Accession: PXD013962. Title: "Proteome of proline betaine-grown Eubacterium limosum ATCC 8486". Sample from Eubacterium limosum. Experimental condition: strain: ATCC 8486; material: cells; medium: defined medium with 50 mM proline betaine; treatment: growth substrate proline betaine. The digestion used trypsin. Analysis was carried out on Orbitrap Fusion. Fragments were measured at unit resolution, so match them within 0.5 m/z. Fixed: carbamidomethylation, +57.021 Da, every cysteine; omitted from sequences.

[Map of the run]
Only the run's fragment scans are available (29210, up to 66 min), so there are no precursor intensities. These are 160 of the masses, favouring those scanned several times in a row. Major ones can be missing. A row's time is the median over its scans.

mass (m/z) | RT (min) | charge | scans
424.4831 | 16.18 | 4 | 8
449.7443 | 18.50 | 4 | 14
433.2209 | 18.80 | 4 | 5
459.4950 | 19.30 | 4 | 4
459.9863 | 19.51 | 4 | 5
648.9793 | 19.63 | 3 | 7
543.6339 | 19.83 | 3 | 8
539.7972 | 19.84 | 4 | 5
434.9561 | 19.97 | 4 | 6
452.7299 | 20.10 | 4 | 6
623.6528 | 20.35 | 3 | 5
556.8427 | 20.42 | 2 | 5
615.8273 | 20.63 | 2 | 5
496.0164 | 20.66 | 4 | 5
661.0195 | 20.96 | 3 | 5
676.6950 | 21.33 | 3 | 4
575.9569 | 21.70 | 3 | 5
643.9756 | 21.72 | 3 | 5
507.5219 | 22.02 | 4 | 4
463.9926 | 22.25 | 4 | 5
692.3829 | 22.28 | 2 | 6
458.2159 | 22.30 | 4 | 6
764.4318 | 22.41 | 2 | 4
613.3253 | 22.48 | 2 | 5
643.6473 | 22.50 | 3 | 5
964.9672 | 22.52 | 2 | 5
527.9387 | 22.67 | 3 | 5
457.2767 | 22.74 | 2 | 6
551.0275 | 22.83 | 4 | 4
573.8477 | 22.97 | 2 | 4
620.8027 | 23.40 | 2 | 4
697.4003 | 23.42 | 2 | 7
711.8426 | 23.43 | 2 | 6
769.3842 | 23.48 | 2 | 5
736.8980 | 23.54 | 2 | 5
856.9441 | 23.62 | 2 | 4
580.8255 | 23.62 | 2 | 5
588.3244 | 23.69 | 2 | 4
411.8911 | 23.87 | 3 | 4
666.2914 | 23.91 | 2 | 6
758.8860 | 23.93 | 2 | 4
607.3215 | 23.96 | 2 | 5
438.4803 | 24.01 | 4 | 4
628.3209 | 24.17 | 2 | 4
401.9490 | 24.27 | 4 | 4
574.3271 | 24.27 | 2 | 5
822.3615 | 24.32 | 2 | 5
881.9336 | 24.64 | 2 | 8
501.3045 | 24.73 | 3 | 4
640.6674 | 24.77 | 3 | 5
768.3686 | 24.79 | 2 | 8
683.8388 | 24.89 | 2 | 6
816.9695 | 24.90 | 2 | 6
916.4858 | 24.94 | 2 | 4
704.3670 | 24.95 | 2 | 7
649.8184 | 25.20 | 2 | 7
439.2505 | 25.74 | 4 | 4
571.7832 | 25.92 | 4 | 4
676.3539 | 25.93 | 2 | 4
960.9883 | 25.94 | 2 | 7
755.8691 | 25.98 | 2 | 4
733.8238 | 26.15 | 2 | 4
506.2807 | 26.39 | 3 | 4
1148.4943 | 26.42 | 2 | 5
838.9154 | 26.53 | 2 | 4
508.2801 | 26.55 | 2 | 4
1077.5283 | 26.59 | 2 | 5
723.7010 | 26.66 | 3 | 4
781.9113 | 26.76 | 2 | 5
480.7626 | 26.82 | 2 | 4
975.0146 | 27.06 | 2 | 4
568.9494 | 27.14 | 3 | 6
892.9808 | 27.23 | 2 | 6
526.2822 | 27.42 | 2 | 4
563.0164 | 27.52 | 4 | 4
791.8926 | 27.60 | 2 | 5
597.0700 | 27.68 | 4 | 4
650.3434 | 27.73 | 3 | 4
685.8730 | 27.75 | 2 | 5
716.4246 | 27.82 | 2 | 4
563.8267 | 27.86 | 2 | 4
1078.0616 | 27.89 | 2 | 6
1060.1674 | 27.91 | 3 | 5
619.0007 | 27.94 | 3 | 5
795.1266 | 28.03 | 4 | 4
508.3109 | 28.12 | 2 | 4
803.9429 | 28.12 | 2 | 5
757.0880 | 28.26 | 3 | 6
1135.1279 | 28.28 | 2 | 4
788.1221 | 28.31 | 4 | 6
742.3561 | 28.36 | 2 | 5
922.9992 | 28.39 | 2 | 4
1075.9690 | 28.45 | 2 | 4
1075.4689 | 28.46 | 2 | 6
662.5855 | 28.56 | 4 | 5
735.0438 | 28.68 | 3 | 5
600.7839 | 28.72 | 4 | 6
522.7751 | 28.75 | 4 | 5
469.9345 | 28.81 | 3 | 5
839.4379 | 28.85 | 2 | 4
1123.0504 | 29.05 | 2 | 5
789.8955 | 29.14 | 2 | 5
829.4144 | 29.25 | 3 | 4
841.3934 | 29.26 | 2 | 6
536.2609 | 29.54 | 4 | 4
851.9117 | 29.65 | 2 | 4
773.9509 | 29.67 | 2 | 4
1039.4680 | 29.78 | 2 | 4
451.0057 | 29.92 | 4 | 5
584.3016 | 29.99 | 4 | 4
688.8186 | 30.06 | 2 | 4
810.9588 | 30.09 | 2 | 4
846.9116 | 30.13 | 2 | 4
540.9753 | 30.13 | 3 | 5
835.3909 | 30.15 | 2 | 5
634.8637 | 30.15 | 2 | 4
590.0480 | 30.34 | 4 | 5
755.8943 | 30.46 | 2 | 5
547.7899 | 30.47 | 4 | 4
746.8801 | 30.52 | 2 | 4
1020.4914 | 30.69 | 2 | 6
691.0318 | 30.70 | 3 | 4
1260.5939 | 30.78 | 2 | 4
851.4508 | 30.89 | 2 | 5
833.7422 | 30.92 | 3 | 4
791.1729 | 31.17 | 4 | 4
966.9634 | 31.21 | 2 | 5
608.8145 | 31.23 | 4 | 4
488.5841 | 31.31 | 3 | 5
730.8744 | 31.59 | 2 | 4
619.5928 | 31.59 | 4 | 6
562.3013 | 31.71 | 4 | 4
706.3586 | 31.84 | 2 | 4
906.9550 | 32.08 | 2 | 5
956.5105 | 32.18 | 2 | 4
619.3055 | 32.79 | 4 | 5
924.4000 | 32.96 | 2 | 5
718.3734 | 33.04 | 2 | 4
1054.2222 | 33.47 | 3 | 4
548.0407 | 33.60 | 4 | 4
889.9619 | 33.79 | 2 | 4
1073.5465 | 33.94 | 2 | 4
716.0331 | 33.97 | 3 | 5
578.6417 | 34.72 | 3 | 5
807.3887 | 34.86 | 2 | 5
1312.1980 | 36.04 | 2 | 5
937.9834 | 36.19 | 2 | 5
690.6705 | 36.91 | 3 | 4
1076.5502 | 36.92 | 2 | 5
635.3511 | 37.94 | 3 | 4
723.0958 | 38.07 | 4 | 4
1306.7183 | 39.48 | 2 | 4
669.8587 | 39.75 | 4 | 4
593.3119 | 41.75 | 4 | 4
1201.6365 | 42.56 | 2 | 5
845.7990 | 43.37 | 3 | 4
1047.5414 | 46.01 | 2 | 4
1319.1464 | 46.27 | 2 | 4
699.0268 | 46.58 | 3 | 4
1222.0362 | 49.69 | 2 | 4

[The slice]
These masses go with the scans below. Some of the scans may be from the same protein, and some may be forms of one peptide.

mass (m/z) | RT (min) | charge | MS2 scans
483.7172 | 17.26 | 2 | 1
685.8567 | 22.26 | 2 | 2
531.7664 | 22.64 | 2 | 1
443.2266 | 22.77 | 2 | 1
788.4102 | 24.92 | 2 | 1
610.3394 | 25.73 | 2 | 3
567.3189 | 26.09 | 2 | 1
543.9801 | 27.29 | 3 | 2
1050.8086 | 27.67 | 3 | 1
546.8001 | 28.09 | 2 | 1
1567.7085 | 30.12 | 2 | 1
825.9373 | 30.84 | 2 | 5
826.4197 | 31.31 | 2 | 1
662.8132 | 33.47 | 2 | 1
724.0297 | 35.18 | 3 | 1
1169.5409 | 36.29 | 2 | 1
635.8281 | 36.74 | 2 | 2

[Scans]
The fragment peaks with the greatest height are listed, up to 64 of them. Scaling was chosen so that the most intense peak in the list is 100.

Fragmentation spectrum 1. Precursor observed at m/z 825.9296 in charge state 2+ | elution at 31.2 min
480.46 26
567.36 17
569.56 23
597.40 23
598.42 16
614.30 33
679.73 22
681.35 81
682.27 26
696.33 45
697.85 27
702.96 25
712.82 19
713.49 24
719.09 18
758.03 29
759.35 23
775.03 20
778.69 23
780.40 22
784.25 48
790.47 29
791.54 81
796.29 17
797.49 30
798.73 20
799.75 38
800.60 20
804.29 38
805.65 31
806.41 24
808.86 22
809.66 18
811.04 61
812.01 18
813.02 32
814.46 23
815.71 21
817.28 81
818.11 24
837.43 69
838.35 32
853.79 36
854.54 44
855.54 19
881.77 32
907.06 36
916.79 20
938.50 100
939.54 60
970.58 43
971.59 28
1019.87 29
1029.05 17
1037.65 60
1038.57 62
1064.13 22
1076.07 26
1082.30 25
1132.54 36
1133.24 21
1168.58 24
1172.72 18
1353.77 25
Peptide matches:
1. ALIANMVTGVNSGFEK: 0.99
Source protein: Large ribosomal subunit protein uL6 (rplF, A0AAC9QT28)
What each peak is:
y5: 567.36
b6-17: 597.40
b6: 614.30
y6: 681.35
y6 iso1: 682.27
b7-17: 696.33
b7: 713.49
y7: 780.40
y15^2+: 790.47
b8-17: 797.49
b8: 814.46
precursor-18^2+: 817.28
y8: 837.43
y8 iso1: 838.35
y9: 938.50
y9 iso1: 939.54
b10: 970.58
b10 iso1: 971.59
y10: 1037.65
y11: 1168.58
y13: 1353.77

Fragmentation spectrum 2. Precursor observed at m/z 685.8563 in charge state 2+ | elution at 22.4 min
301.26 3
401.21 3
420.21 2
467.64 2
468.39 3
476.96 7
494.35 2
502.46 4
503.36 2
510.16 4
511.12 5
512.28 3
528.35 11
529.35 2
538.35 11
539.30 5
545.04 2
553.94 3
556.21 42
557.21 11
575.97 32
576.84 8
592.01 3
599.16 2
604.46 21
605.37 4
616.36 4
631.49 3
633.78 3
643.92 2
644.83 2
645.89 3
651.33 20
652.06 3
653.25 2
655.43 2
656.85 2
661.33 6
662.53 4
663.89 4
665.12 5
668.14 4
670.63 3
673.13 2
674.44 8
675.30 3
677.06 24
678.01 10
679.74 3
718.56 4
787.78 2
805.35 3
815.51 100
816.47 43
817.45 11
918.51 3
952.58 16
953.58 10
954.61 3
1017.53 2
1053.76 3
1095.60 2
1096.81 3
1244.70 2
Peptide matches:
1. YGPTHPSELLTR: 0.99
Source protein: Alpha/beta hydrolase (B2M23_08900, A0AAC9W340)
What each peak is:
b4-18: 401.21
y4: 502.46
a5: 528.35
b5-18: 538.35
b5-18 iso1: 539.30
b5: 556.21
b5 iso1: 557.21
y10^2+: 575.97
y11^2+: 604.46
y5: 631.49
precursor-18^2+: 677.06
y6: 718.56
y7: 815.51
y7 iso1: 816.47
y8: 952.58
y8 iso1: 953.58
b10: 1095.60

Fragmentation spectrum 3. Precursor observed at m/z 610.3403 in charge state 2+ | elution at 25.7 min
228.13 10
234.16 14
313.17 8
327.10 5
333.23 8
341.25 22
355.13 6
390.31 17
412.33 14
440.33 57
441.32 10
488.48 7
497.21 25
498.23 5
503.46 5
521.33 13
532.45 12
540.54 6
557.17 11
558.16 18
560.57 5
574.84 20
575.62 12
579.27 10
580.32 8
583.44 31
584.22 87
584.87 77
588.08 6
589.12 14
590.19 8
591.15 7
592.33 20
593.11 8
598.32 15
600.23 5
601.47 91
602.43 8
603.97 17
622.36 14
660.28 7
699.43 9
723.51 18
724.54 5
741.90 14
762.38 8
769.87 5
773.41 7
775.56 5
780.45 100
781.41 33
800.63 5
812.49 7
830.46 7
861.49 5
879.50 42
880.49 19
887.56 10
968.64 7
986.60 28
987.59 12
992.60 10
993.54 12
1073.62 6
Peptide matches:
1. GGIIVGTTMGVSK: 0.99
Source protein: Alpha/beta hydrolase (B2M23_08900, A0AAC9W340)
What each peak is:
b3: 228.13
y2: 234.16
a4: 313.17
y3: 333.23
b4: 341.25
y4: 390.31
a5: 412.33
b5: 440.33
b5 iso1: 441.32
b6 or y10^2+: 497.21
y5: 521.33
b7: 598.32
precursor-18^2+: 601.47
y6: 622.36
b8: 699.43
y7: 723.51
y7 iso1: 724.54
y8-18: 762.38
y8: 780.45
y8 iso1: 781.41
b9-18: 812.49
b9: 830.46
y9-18: 861.49
y9: 879.50
y9 iso1: 880.49
b10: 887.56
b11-18: 968.64
b11: 986.60
b11 iso1: 987.59
y10: 992.60
b12: 1073.62

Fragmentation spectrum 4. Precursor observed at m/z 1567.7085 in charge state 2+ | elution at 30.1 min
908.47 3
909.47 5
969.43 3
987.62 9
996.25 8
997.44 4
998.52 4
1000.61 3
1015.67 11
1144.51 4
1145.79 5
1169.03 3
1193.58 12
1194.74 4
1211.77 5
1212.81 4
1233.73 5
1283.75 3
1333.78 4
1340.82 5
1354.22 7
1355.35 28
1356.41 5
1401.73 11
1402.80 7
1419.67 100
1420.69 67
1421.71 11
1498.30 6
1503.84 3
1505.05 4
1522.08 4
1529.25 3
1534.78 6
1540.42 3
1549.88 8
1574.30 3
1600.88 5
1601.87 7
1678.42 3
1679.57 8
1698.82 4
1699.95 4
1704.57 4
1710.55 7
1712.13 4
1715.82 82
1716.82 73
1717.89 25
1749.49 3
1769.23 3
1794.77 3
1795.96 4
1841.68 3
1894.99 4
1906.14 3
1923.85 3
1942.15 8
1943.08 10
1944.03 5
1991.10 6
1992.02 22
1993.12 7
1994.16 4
Peptide matches:
1. LVMNLGYSHPVEMEDPEGVETVCDGQTK: 0.90
Source protein: Large ribosomal subunit protein uL6 (rplF, A0AAC9QT28)
What each peak is:
y8: 908.47
a9: 987.62
b9-17: 998.52
b9: 1015.67
y11: 1193.58
b11: 1211.77
b11 iso1: 1212.81
b12: 1340.82
y13-18: 1401.73
y13-18 iso1: 1402.80
y13: 1419.67
y13 iso1: 1420.69
y14: 1534.78
b14: 1600.88
b15-17: 1698.82
b15-17 iso1: 1699.95
b15: 1715.82
b15 iso1: 1716.82

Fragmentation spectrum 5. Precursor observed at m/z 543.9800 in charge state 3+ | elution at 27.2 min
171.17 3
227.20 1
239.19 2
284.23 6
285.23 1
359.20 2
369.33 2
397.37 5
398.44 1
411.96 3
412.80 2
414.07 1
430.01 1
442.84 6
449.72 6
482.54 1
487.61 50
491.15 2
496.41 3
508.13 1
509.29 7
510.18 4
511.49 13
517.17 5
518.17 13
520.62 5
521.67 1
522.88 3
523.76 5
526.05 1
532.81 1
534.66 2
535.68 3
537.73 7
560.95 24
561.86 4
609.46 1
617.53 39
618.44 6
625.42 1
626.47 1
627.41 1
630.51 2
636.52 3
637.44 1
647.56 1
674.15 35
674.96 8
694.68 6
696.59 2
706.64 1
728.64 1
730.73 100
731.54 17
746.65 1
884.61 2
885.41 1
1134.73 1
Peptide matches:
1. AVLLIVHGMAEHAIR: 0.50
2. AVLIIVHGMAEHAIR: 0.50
These differ only by I and L, which have the same mass.
Source protein: Alpha/beta hydrolase (B2M23_08900, A0AAC9W340)
What each peak is, assuming the first:
b2: 171.17
b3: 284.23
y3: 359.20
a4: 369.33
b4: 397.37
b4 iso1: 398.44
y8^2+: 442.84
y12^3+: 449.72
y13^3+: 487.61
y4: 496.41
y9^2+: 511.49
y14^3+: 520.62
y10^2+: 560.95
y11^2+: 617.53
b12^2+: 636.52
y12^2+: 674.15
y6: 696.59
y13^2+: 730.73
y8: 884.61
y8 iso1: 885.41

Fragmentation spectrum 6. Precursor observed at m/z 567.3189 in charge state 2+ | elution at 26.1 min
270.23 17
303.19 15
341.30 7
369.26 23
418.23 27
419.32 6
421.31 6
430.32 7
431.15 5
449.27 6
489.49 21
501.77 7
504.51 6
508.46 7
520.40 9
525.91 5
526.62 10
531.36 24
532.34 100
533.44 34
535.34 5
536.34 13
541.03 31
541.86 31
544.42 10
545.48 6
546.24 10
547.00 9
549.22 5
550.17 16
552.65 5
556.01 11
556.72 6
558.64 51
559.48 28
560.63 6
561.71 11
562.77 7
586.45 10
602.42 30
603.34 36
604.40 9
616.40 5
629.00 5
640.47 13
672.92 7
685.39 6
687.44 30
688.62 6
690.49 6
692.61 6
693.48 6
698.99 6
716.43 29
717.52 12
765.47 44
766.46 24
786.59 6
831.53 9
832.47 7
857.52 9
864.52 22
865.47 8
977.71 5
Peptide matches:
1. GVIVYAIDQR: 0.99
Source protein: Alpha/beta hydrolase (B2M23_08900, A0AAC9W340)
What each peak is:
b3: 270.23
y2: 303.19
a4: 341.30
b4: 369.26
y3: 418.23
y3 iso1: 419.32
y8^2+: 489.49
y4: 531.36
b5: 532.34
b5 iso1: 533.44
precursor-18^2+: 558.64
y5: 602.42
b6: 603.34
b6 iso1: 604.40
b7: 716.43
b7 iso1: 717.52
y6: 765.47
y6 iso1: 766.46
b8: 831.53
y7: 864.52
y7 iso1: 865.47
y8: 977.71

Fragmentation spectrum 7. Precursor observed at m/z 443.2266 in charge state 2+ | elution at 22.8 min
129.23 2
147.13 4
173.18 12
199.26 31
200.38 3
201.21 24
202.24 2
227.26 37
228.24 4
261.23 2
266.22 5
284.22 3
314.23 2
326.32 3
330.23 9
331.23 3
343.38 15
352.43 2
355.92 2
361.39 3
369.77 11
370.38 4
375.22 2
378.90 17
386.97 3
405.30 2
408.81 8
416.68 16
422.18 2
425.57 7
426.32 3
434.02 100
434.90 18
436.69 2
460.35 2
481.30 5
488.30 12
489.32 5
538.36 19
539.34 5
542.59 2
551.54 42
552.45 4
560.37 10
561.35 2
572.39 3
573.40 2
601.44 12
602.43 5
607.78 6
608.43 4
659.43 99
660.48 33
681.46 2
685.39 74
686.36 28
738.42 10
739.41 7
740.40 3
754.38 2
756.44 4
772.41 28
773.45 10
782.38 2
Peptide matches:
1. ISFGGYNK: 0.99
Source protein: Alpha/beta hydrolase (B2M23_08900, A0AAC9W340)
What each peak is:
y1-18: 129.23
y1: 147.13
a2: 173.18
b2: 201.21
y2: 261.23
b3-18: 330.23
y6^2+: 343.38
b4: 405.30
precursor-18^2+: 434.02
y4: 481.30
y5: 538.36
y5 iso1: 539.34
y6: 685.39
y6 iso1: 686.36
y7-18: 754.38
y7: 772.41
y7 iso1: 773.45

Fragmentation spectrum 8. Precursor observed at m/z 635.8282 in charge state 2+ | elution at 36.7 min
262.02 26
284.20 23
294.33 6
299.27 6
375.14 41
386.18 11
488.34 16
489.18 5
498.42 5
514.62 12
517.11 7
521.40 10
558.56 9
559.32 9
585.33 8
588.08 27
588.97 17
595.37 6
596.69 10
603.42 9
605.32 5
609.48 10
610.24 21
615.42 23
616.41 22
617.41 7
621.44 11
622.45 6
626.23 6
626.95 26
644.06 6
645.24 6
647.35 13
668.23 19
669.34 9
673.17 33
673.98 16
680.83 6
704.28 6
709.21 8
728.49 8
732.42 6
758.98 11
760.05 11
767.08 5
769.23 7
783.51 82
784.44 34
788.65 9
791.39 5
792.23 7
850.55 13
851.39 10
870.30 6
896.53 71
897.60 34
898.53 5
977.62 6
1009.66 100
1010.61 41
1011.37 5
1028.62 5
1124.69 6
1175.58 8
Peptide matches:
1. TCLIDFGGLFK: 0.99
Source protein: Alpha/beta hydrolase (B2M23_08900, A0AAC9W340)
What each peak is:
b2: 262.02
y2: 294.33
b3: 375.14
b4: 488.34
b4 iso1: 489.18
y5: 521.40
b5: 603.42
precursor-18^2+: 626.95
y6: 668.23
y6 iso1: 669.34
b6-18: 732.42
y7: 783.51
y7 iso1: 784.44
y8: 896.53
y8 iso1: 897.60
b9: 977.62
y9: 1009.66
y9 iso1: 1010.61
b10: 1124.69

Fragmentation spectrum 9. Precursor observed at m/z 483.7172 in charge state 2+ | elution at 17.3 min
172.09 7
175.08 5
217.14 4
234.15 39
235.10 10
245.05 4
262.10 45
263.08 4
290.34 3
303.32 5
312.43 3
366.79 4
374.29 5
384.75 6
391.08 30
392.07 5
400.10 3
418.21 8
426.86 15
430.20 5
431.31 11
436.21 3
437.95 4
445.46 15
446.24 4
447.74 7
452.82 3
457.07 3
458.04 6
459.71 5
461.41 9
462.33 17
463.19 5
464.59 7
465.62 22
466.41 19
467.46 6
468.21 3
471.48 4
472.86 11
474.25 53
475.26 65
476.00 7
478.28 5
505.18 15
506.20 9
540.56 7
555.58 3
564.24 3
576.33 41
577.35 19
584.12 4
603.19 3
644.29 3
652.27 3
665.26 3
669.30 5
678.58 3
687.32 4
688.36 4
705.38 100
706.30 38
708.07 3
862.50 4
Peptide matches:
1. NFEASDGAR: 0.99
Source protein: Alpha/beta hydrolase (B2M23_08900, A0AAC9W340)
What each peak is:
y1: 175.08
a2: 234.15
b2-17: 245.05
b2: 262.10
y3: 303.32
b3: 391.08
b3 iso1: 392.07
y4-18: 400.10
y4: 418.21
y8^2+: 426.86
b4: 462.33
b4 iso1: 463.19
precursor-18^2+: 474.25
y5: 505.18
y6: 576.33
y6 iso1: 577.35
y7-18: 687.32
y7: 705.38
y7 iso1: 706.30

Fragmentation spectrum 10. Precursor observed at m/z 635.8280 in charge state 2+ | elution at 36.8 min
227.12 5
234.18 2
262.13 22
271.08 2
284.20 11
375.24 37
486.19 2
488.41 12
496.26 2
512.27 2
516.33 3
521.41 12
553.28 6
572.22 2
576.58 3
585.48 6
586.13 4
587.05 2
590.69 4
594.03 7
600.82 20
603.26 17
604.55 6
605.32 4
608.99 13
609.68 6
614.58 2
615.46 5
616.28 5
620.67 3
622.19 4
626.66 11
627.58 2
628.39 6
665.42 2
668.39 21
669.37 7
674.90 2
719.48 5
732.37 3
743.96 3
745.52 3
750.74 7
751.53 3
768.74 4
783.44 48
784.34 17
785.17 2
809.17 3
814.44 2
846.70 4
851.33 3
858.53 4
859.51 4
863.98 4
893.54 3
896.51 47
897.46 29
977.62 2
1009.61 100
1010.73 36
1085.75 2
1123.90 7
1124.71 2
The same precursor as scan 8 and at about the same time. The peaks in common include that scan's b4, b5, b9, y5, y6, y7, y8 and y9.
Peptide matches:
1. TCLIDFGGLFK: 0.99
Source protein: Alpha/beta hydrolase (B2M23_08900, A0AAC9W340)
What each peak is:
a2: 234.18
b2: 262.13
b3: 375.24
b4: 488.41
y5: 521.41
b5: 603.26
precursor-18^2+: 626.66
y6: 668.39
y6 iso1: 669.37
b6-18: 732.37
y7: 783.44
y7 iso1: 784.34
y8: 896.51
y8 iso1: 897.46
b9: 977.62
y9: 1009.61
y9 iso1: 1010.73

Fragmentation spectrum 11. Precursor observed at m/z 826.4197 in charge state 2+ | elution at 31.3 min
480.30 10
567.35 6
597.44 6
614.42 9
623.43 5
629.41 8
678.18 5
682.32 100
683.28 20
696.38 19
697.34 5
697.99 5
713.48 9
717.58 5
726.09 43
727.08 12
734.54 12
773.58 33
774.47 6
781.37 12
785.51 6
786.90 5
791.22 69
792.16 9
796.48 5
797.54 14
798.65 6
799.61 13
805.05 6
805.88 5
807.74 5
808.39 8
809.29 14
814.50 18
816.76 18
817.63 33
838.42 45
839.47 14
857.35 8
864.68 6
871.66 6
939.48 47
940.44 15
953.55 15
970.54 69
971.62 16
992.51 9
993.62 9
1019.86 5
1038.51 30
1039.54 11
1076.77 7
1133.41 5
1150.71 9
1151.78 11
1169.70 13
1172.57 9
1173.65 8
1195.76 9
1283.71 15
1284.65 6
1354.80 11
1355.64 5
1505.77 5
Compared with scan 1, this peptide measures about 0.98 Da heavier. The peaks in common include scan 1's b6, b7, b8, b10 and y5.
Peptide matches:
1. ALIANMVTGVN[Deamidated]SGFEK: 0.98
Source protein: Large ribosomal subunit protein uL6 (rplF, A0AAC9QT28)
What each peak is:
y4: 480.30
y5: 567.35
b6-17: 597.44
b6: 614.42
y6: 682.32
y6 iso1: 683.28
b7-17: 696.38
b7-17 iso1: 697.34
b7: 713.48
y14^2+: 734.54
y7: 781.37
y15^2+: 791.22
b8-18: 796.48
b8-17: 797.54
b8-17 iso1: 798.65
b8: 814.50
precursor-18^2+: 817.63
y8: 838.42
y8 iso1: 839.47
b9: 871.66
y9: 939.48
y9 iso1: 940.44
b10-17: 953.55
b10: 970.54
b10 iso1: 971.62
y10: 1038.51
y10 iso1: 1039.54
y11: 1169.70
b12: 1172.57
b12 iso1: 1173.65
y12: 1283.71
y12 iso1: 1284.65
y13: 1354.80
y13 iso1: 1355.64
b15: 1505.77

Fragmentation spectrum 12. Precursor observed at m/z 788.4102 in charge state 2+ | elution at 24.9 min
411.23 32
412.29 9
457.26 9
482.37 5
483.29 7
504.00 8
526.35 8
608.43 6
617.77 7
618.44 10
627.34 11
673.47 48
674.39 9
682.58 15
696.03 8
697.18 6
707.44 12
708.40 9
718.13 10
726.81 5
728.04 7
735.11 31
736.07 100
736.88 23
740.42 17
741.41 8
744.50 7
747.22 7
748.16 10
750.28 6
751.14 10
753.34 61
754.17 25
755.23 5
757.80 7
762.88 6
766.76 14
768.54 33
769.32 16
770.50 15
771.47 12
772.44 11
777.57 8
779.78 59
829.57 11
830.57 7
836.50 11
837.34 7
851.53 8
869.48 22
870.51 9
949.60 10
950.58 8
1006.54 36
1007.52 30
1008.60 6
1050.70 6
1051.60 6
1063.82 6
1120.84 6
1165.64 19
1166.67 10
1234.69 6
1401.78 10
Peptide matches:
1. IVEDIHELTDHVR: 0.99
Source protein: Alpha/beta hydrolase (B2M23_08900, A0AAC9W340)
What each peak is:
y3: 411.23
y3 iso1: 412.29
b4: 457.26
y8^2+: 504.00
y4: 526.35
y10^2+: 617.77
y5: 627.34
y11-18^2+: 673.47
y11^2+: 682.58
b6: 707.44
y6: 740.42
y6 iso1: 741.41
precursor-18^2+: 779.78
b7: 836.50
b7 iso1: 837.34
y7-18: 851.53
y7: 869.48
y7 iso1: 870.51
b8: 949.60
b8 iso1: 950.58
y8: 1006.54
b9: 1050.70
b10: 1165.64
b10 iso1: 1166.67
y10: 1234.69
b12: 1401.78

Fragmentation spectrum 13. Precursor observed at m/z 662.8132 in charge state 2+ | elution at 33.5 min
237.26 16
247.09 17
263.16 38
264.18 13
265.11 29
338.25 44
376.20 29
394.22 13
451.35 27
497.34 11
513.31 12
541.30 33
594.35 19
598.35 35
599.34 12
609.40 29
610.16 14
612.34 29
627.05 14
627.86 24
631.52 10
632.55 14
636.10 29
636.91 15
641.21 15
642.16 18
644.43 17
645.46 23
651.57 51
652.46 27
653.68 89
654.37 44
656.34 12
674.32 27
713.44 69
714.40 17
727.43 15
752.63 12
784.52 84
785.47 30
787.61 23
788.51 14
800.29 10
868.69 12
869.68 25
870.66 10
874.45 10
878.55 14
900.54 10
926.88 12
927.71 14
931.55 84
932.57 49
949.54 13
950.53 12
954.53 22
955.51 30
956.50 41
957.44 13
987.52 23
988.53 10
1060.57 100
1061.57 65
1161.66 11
Peptide matches:
1. YTEFADFLYR: 0.99
Source protein: Alpha/beta hydrolase (B2M23_08900, A0AAC9W340)
What each peak is:
a2: 237.26
b2-18: 247.09
b2: 265.11
y2: 338.25
b3-18: 376.20
b3: 394.22
y3: 451.35
a4: 513.31
b4: 541.30
b5-18: 594.35
y4: 598.35
y4 iso1: 599.34
b5: 612.34
precursor-18^2+: 653.68
y5: 713.44
y5 iso1: 714.40
b6: 727.43
y6: 784.52
y6 iso1: 785.47
b7: 874.45
y7: 931.55
y7 iso1: 932.57
b8: 987.52
b8 iso1: 988.53
y8: 1060.57
y8 iso1: 1061.57
y9: 1161.66

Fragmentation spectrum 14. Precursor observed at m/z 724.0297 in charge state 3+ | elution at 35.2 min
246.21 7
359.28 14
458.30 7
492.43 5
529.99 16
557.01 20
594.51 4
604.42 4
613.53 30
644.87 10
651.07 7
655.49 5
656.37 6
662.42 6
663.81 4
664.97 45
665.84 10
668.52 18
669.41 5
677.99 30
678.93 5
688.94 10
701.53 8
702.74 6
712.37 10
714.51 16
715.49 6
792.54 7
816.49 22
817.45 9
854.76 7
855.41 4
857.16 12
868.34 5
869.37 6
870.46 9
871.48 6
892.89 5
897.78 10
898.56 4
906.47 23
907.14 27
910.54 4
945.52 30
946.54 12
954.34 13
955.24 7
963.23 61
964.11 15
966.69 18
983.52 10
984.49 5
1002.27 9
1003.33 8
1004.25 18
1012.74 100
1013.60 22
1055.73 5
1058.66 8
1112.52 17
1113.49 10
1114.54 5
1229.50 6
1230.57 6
Peptide matches:
1. EFHPDMIIEIEDNEVIVK: 0.99
Source protein: Large ribosomal subunit protein uL6 (rplF, A0AAC9QT28)
What each peak is:
y2: 246.21
y3: 359.28
y4: 458.30
b8^2+: 492.43
y9^2+: 529.99
b9^2+: 557.01
y10^2+: 594.51
b10-18^2+: 604.42
b10^2+: 613.53
y11^2+: 651.07
b11^2+: 677.99
y6: 701.53
b13^2+: 792.54
y7: 816.49
y7 iso1: 817.45
b14^2+: 857.16
b7: 870.46
b7 iso1: 871.48
b15^2+: 906.47
y8: 945.52
y8 iso1: 946.54
b16^2+: 963.23
b8: 983.52
b8 iso1: 984.49
b17^2+: 1012.74
y9: 1058.66
b9: 1112.52
b9 iso1: 1113.49

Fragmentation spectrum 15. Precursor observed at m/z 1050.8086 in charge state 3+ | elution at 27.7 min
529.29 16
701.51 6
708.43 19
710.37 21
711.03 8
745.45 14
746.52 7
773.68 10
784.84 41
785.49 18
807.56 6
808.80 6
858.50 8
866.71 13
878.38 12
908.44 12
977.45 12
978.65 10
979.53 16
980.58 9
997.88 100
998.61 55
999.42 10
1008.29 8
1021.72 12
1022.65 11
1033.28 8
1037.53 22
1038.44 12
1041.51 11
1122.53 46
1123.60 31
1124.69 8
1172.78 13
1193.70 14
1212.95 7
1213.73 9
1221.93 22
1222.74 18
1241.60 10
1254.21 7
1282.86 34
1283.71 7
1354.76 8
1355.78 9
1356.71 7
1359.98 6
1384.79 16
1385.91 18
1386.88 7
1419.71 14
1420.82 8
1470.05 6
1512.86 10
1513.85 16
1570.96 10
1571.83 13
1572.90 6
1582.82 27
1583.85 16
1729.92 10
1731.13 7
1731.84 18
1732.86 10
Relative to scan 4, the neutral mass is about 16.00 Da heavier. The peaks in common include that scan's y8, y11 and y13. Shifted by that mass: that scan's b15 to 1731.84.
Peptide matches:
1. LVM[Oxidation]NLGYSHPVEMEDPEGVETVCDGQTK: 0.95
2. LVMNLGYSHPVEM[Oxidation]EDPEGVETVCDGQTK: 0.05
Too few site-determining ions to place the modification firmly.
Source protein: Large ribosomal subunit protein uL6 (rplF, A0AAC9QT28)
What each peak is, assuming the first:
y6: 708.43
y13^2+: 710.37
b15^2+: 866.71
y8: 908.44
b17^2+: 979.53
b18^2+: 1008.29
y9: 1037.53
y9 iso1: 1038.44
b21^2+ or y21^2+: 1172.78
y11: 1193.70
y22^2+: 1254.21
y23^2+: 1282.86
b24^2+: 1359.98
y13: 1419.71
y13 iso1: 1420.82
b15: 1731.84
b15 iso1: 1732.86

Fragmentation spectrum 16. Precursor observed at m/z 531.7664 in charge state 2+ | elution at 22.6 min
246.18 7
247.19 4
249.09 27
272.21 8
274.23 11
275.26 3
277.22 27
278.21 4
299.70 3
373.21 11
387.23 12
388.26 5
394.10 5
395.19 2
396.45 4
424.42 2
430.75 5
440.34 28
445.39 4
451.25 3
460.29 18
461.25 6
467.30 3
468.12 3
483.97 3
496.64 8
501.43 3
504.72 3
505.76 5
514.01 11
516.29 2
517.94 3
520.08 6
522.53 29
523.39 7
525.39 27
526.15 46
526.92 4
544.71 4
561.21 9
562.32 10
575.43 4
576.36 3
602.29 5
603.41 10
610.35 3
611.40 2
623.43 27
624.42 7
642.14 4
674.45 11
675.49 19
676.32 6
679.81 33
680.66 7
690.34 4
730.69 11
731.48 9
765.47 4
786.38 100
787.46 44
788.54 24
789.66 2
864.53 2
Peptide matches:
1. IYYYSTPR: 0.99
Source protein: Alpha/beta hydrolase (B2M23_08900, A0AAC9W340)
What each peak is:
a2: 249.09
y2: 272.21
b2: 277.22
y3: 373.21
b3: 440.34
y4: 460.29
y4 iso1: 461.25
b4: 603.41
y5: 623.43
y5 iso1: 624.42
b5: 690.34
y6: 786.38
y6 iso1: 787.46

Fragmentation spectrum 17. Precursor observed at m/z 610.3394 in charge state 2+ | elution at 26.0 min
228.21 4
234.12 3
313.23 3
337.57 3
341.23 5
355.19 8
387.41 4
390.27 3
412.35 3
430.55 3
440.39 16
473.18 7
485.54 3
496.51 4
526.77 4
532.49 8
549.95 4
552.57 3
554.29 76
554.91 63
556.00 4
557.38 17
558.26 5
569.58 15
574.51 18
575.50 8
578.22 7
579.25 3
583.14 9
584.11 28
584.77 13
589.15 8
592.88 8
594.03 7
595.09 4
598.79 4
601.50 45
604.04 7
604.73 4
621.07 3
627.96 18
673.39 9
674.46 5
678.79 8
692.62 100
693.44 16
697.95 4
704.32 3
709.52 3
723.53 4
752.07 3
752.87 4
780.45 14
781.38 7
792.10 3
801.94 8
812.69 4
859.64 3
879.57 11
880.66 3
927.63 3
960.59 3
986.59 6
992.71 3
The same precursor as scan 3 and at about the same time. Recurring here: that scan's b5, b11, y2, y4, y7, y8, y9 and y10.
Peptide matches:
1. GGIIVGTTMGVSK: 0.90
Source protein: Alpha/beta hydrolase (B2M23_08900, A0AAC9W340)
What each peak is:
b3: 228.21
y2: 234.12
a4: 313.23
b4: 341.23
y4: 390.27
a5: 412.35
b5: 440.39
precursor-18^2+: 601.50
y7: 723.53
y8: 780.45
y8 iso1: 781.38
y9: 879.57
y9 iso1: 880.66
b11: 986.59
y10: 992.71

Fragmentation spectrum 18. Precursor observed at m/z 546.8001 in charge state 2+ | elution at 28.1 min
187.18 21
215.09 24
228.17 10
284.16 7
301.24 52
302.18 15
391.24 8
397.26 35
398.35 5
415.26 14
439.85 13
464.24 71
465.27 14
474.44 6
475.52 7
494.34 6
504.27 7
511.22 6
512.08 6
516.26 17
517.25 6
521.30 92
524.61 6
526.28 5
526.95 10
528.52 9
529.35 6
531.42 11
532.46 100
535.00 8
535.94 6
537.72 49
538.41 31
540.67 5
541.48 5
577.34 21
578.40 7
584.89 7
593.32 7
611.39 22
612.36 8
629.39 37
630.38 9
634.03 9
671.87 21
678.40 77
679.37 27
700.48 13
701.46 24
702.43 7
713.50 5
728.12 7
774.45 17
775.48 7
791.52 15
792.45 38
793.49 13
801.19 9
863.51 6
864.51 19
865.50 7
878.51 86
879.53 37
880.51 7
Peptide matches:
1. DVSITLYPGK: 0.99
Source protein: Alpha/beta hydrolase (B2M23_08900, A0AAC9W340)
What each peak is:
a2 or y2-17: 187.18
b2: 215.09
y3: 301.24
b3: 302.18
b4-18: 397.26
b4-18 iso1: 398.35
b4: 415.26
y8^2+: 439.85
y4: 464.24
y4 iso1: 465.27
b5: 516.26
b5 iso1: 517.25
precursor-18^2+: 537.72
y5: 577.34
y5 iso1: 578.40
b6-18: 611.39
b6-18 iso1: 612.36
b6: 629.39
b6 iso1: 630.38
y6: 678.40
y6 iso1: 679.37
b7-18 or y7-17: 774.45
y7: 791.52
b7: 792.45
b7 iso1: 793.49
y8: 878.51
y8 iso1: 879.53

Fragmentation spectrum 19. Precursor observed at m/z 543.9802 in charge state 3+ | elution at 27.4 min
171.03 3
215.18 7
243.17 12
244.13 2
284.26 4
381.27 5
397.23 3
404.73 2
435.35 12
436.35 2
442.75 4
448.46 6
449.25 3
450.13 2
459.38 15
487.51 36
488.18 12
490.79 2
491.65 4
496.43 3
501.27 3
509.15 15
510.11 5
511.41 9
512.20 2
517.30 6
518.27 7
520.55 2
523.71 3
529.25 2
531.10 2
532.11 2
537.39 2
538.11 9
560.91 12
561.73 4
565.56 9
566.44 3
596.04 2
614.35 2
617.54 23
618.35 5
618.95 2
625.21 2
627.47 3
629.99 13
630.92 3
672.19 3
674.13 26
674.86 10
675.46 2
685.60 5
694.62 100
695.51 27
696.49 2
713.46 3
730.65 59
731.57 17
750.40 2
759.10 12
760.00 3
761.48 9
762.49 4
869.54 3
Peptide matches:
1. AVLLIVHGMAEHAIR: 0.50
2. AVLIIVHGMAEHAIR: 0.50
These differ only by I and L, which have the same mass.
Source protein: Alpha/beta hydrolase (B2M23_08900, A0AAC9W340)
What each peak is, assuming the first:
b2: 171.03
b3: 284.26
b4: 397.23
y8^2+: 442.75
y13^3+: 487.51
y4: 496.43
y9^2+: 511.41
precursor-18^3+: 538.11
y10^2+: 560.91
y11^2+: 617.54
y12^2+: 674.13
y13^2+: 730.65

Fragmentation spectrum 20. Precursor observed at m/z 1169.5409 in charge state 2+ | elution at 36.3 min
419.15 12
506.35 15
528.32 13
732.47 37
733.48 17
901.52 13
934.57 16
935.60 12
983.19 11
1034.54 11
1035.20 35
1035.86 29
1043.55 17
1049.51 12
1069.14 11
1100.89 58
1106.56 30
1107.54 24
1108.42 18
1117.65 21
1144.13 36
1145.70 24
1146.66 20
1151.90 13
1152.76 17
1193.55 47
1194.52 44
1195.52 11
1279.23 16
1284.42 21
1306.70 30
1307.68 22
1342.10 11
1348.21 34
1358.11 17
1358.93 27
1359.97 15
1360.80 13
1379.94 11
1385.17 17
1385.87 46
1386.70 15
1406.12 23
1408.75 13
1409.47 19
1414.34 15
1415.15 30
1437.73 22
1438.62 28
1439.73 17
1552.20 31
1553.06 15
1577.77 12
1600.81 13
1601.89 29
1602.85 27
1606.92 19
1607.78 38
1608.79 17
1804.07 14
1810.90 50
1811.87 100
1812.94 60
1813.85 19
Peptide matches:
1. MPADLPIYMISGDSDPVSNMGK: 0.90
Source protein: Alpha/beta hydrolase (B2M23_08900, A0AAC9W340)
What each peak is:
b5: 528.32
y7: 732.47
y7 iso1: 733.48
b8: 901.52
y9: 934.57
y9 iso1: 935.60
y10: 1049.51
y11: 1106.56
y11 iso1: 1107.54
a10: 1117.65
b10: 1145.70
b10 iso1: 1146.66
y12: 1193.55
y12 iso1: 1194.52
y13: 1306.70
y13 iso1: 1307.68
y14: 1437.73
y15: 1600.81
b15: 1606.92
y17: 1810.90

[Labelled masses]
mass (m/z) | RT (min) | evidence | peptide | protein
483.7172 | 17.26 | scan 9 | NFEASDGAR | Alpha/beta hydrolase (A0AAC9W340)
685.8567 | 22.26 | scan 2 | YGPTHPSELLTR | Alpha/beta hydrolase (A0AAC9W340)
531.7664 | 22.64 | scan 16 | IYYYSTPR | Alpha/beta hydrolase (A0AAC9W340)
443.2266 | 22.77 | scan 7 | ISFGGYNK | Alpha/beta hydrolase (A0AAC9W340)
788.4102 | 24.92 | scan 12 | IVEDIHELTDHVR | Alpha/beta hydrolase (A0AAC9W340)
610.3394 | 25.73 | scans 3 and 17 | GGIIVGTTMGVSK | Alpha/beta hydrolase (A0AAC9W340)
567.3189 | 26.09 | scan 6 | GVIVYAIDQR | Alpha/beta hydrolase (A0AAC9W340)
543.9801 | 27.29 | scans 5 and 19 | AVLLIVHGMAEHAIR (I or L uncertain) | Alpha/beta hydrolase (A0AAC9W340)
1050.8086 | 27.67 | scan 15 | LVM[Oxidation]NLGYSHPVEMEDPEGVETVCDGQTK (site uncertain) | rplF
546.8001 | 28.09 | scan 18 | DVSITLYPGK | Alpha/beta hydrolase (A0AAC9W340)
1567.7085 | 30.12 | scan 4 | LVMNLGYSHPVEMEDPEGVETVCDGQTK | rplF
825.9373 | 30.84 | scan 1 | ALIANMVTGVNSGFEK | rplF
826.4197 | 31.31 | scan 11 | ALIANMVTGVN[Deamidated]SGFEK | rplF
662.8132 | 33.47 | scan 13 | YTEFADFLYR | Alpha/beta hydrolase (A0AAC9W340)
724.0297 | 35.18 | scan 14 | EFHPDMIIEIEDNEVIVK | rplF
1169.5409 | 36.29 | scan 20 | MPADLPIYMISGDSDPVSNMGK | Alpha/beta hydrolase (A0AAC9W340)
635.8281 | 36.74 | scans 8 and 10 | TCLIDFGGLFK | Alpha/beta hydrolase (A0AAC9W340)

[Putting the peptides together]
- Scans 1, 4, 11, 14 and 15: 3 peptides of Large ribosomal subunit protein uL6 (rplF, A0AAC9QT28). These scans cover residues 36-53, 70-85 and 103-130 of its 177 residues.
- Scans 2, 3, 5, 6, 7, 8, 9, 10, 12, 13, 16, 17, 18, 19 and 20: 12 peptides of Alpha/beta hydrolase (B2M23_08900, A0AAC9W340). These scans cover residues 8-24, 30-54, 56-65, 89-101, 123-146, 163-182, 238-259 and 275-284 of its 309 residues.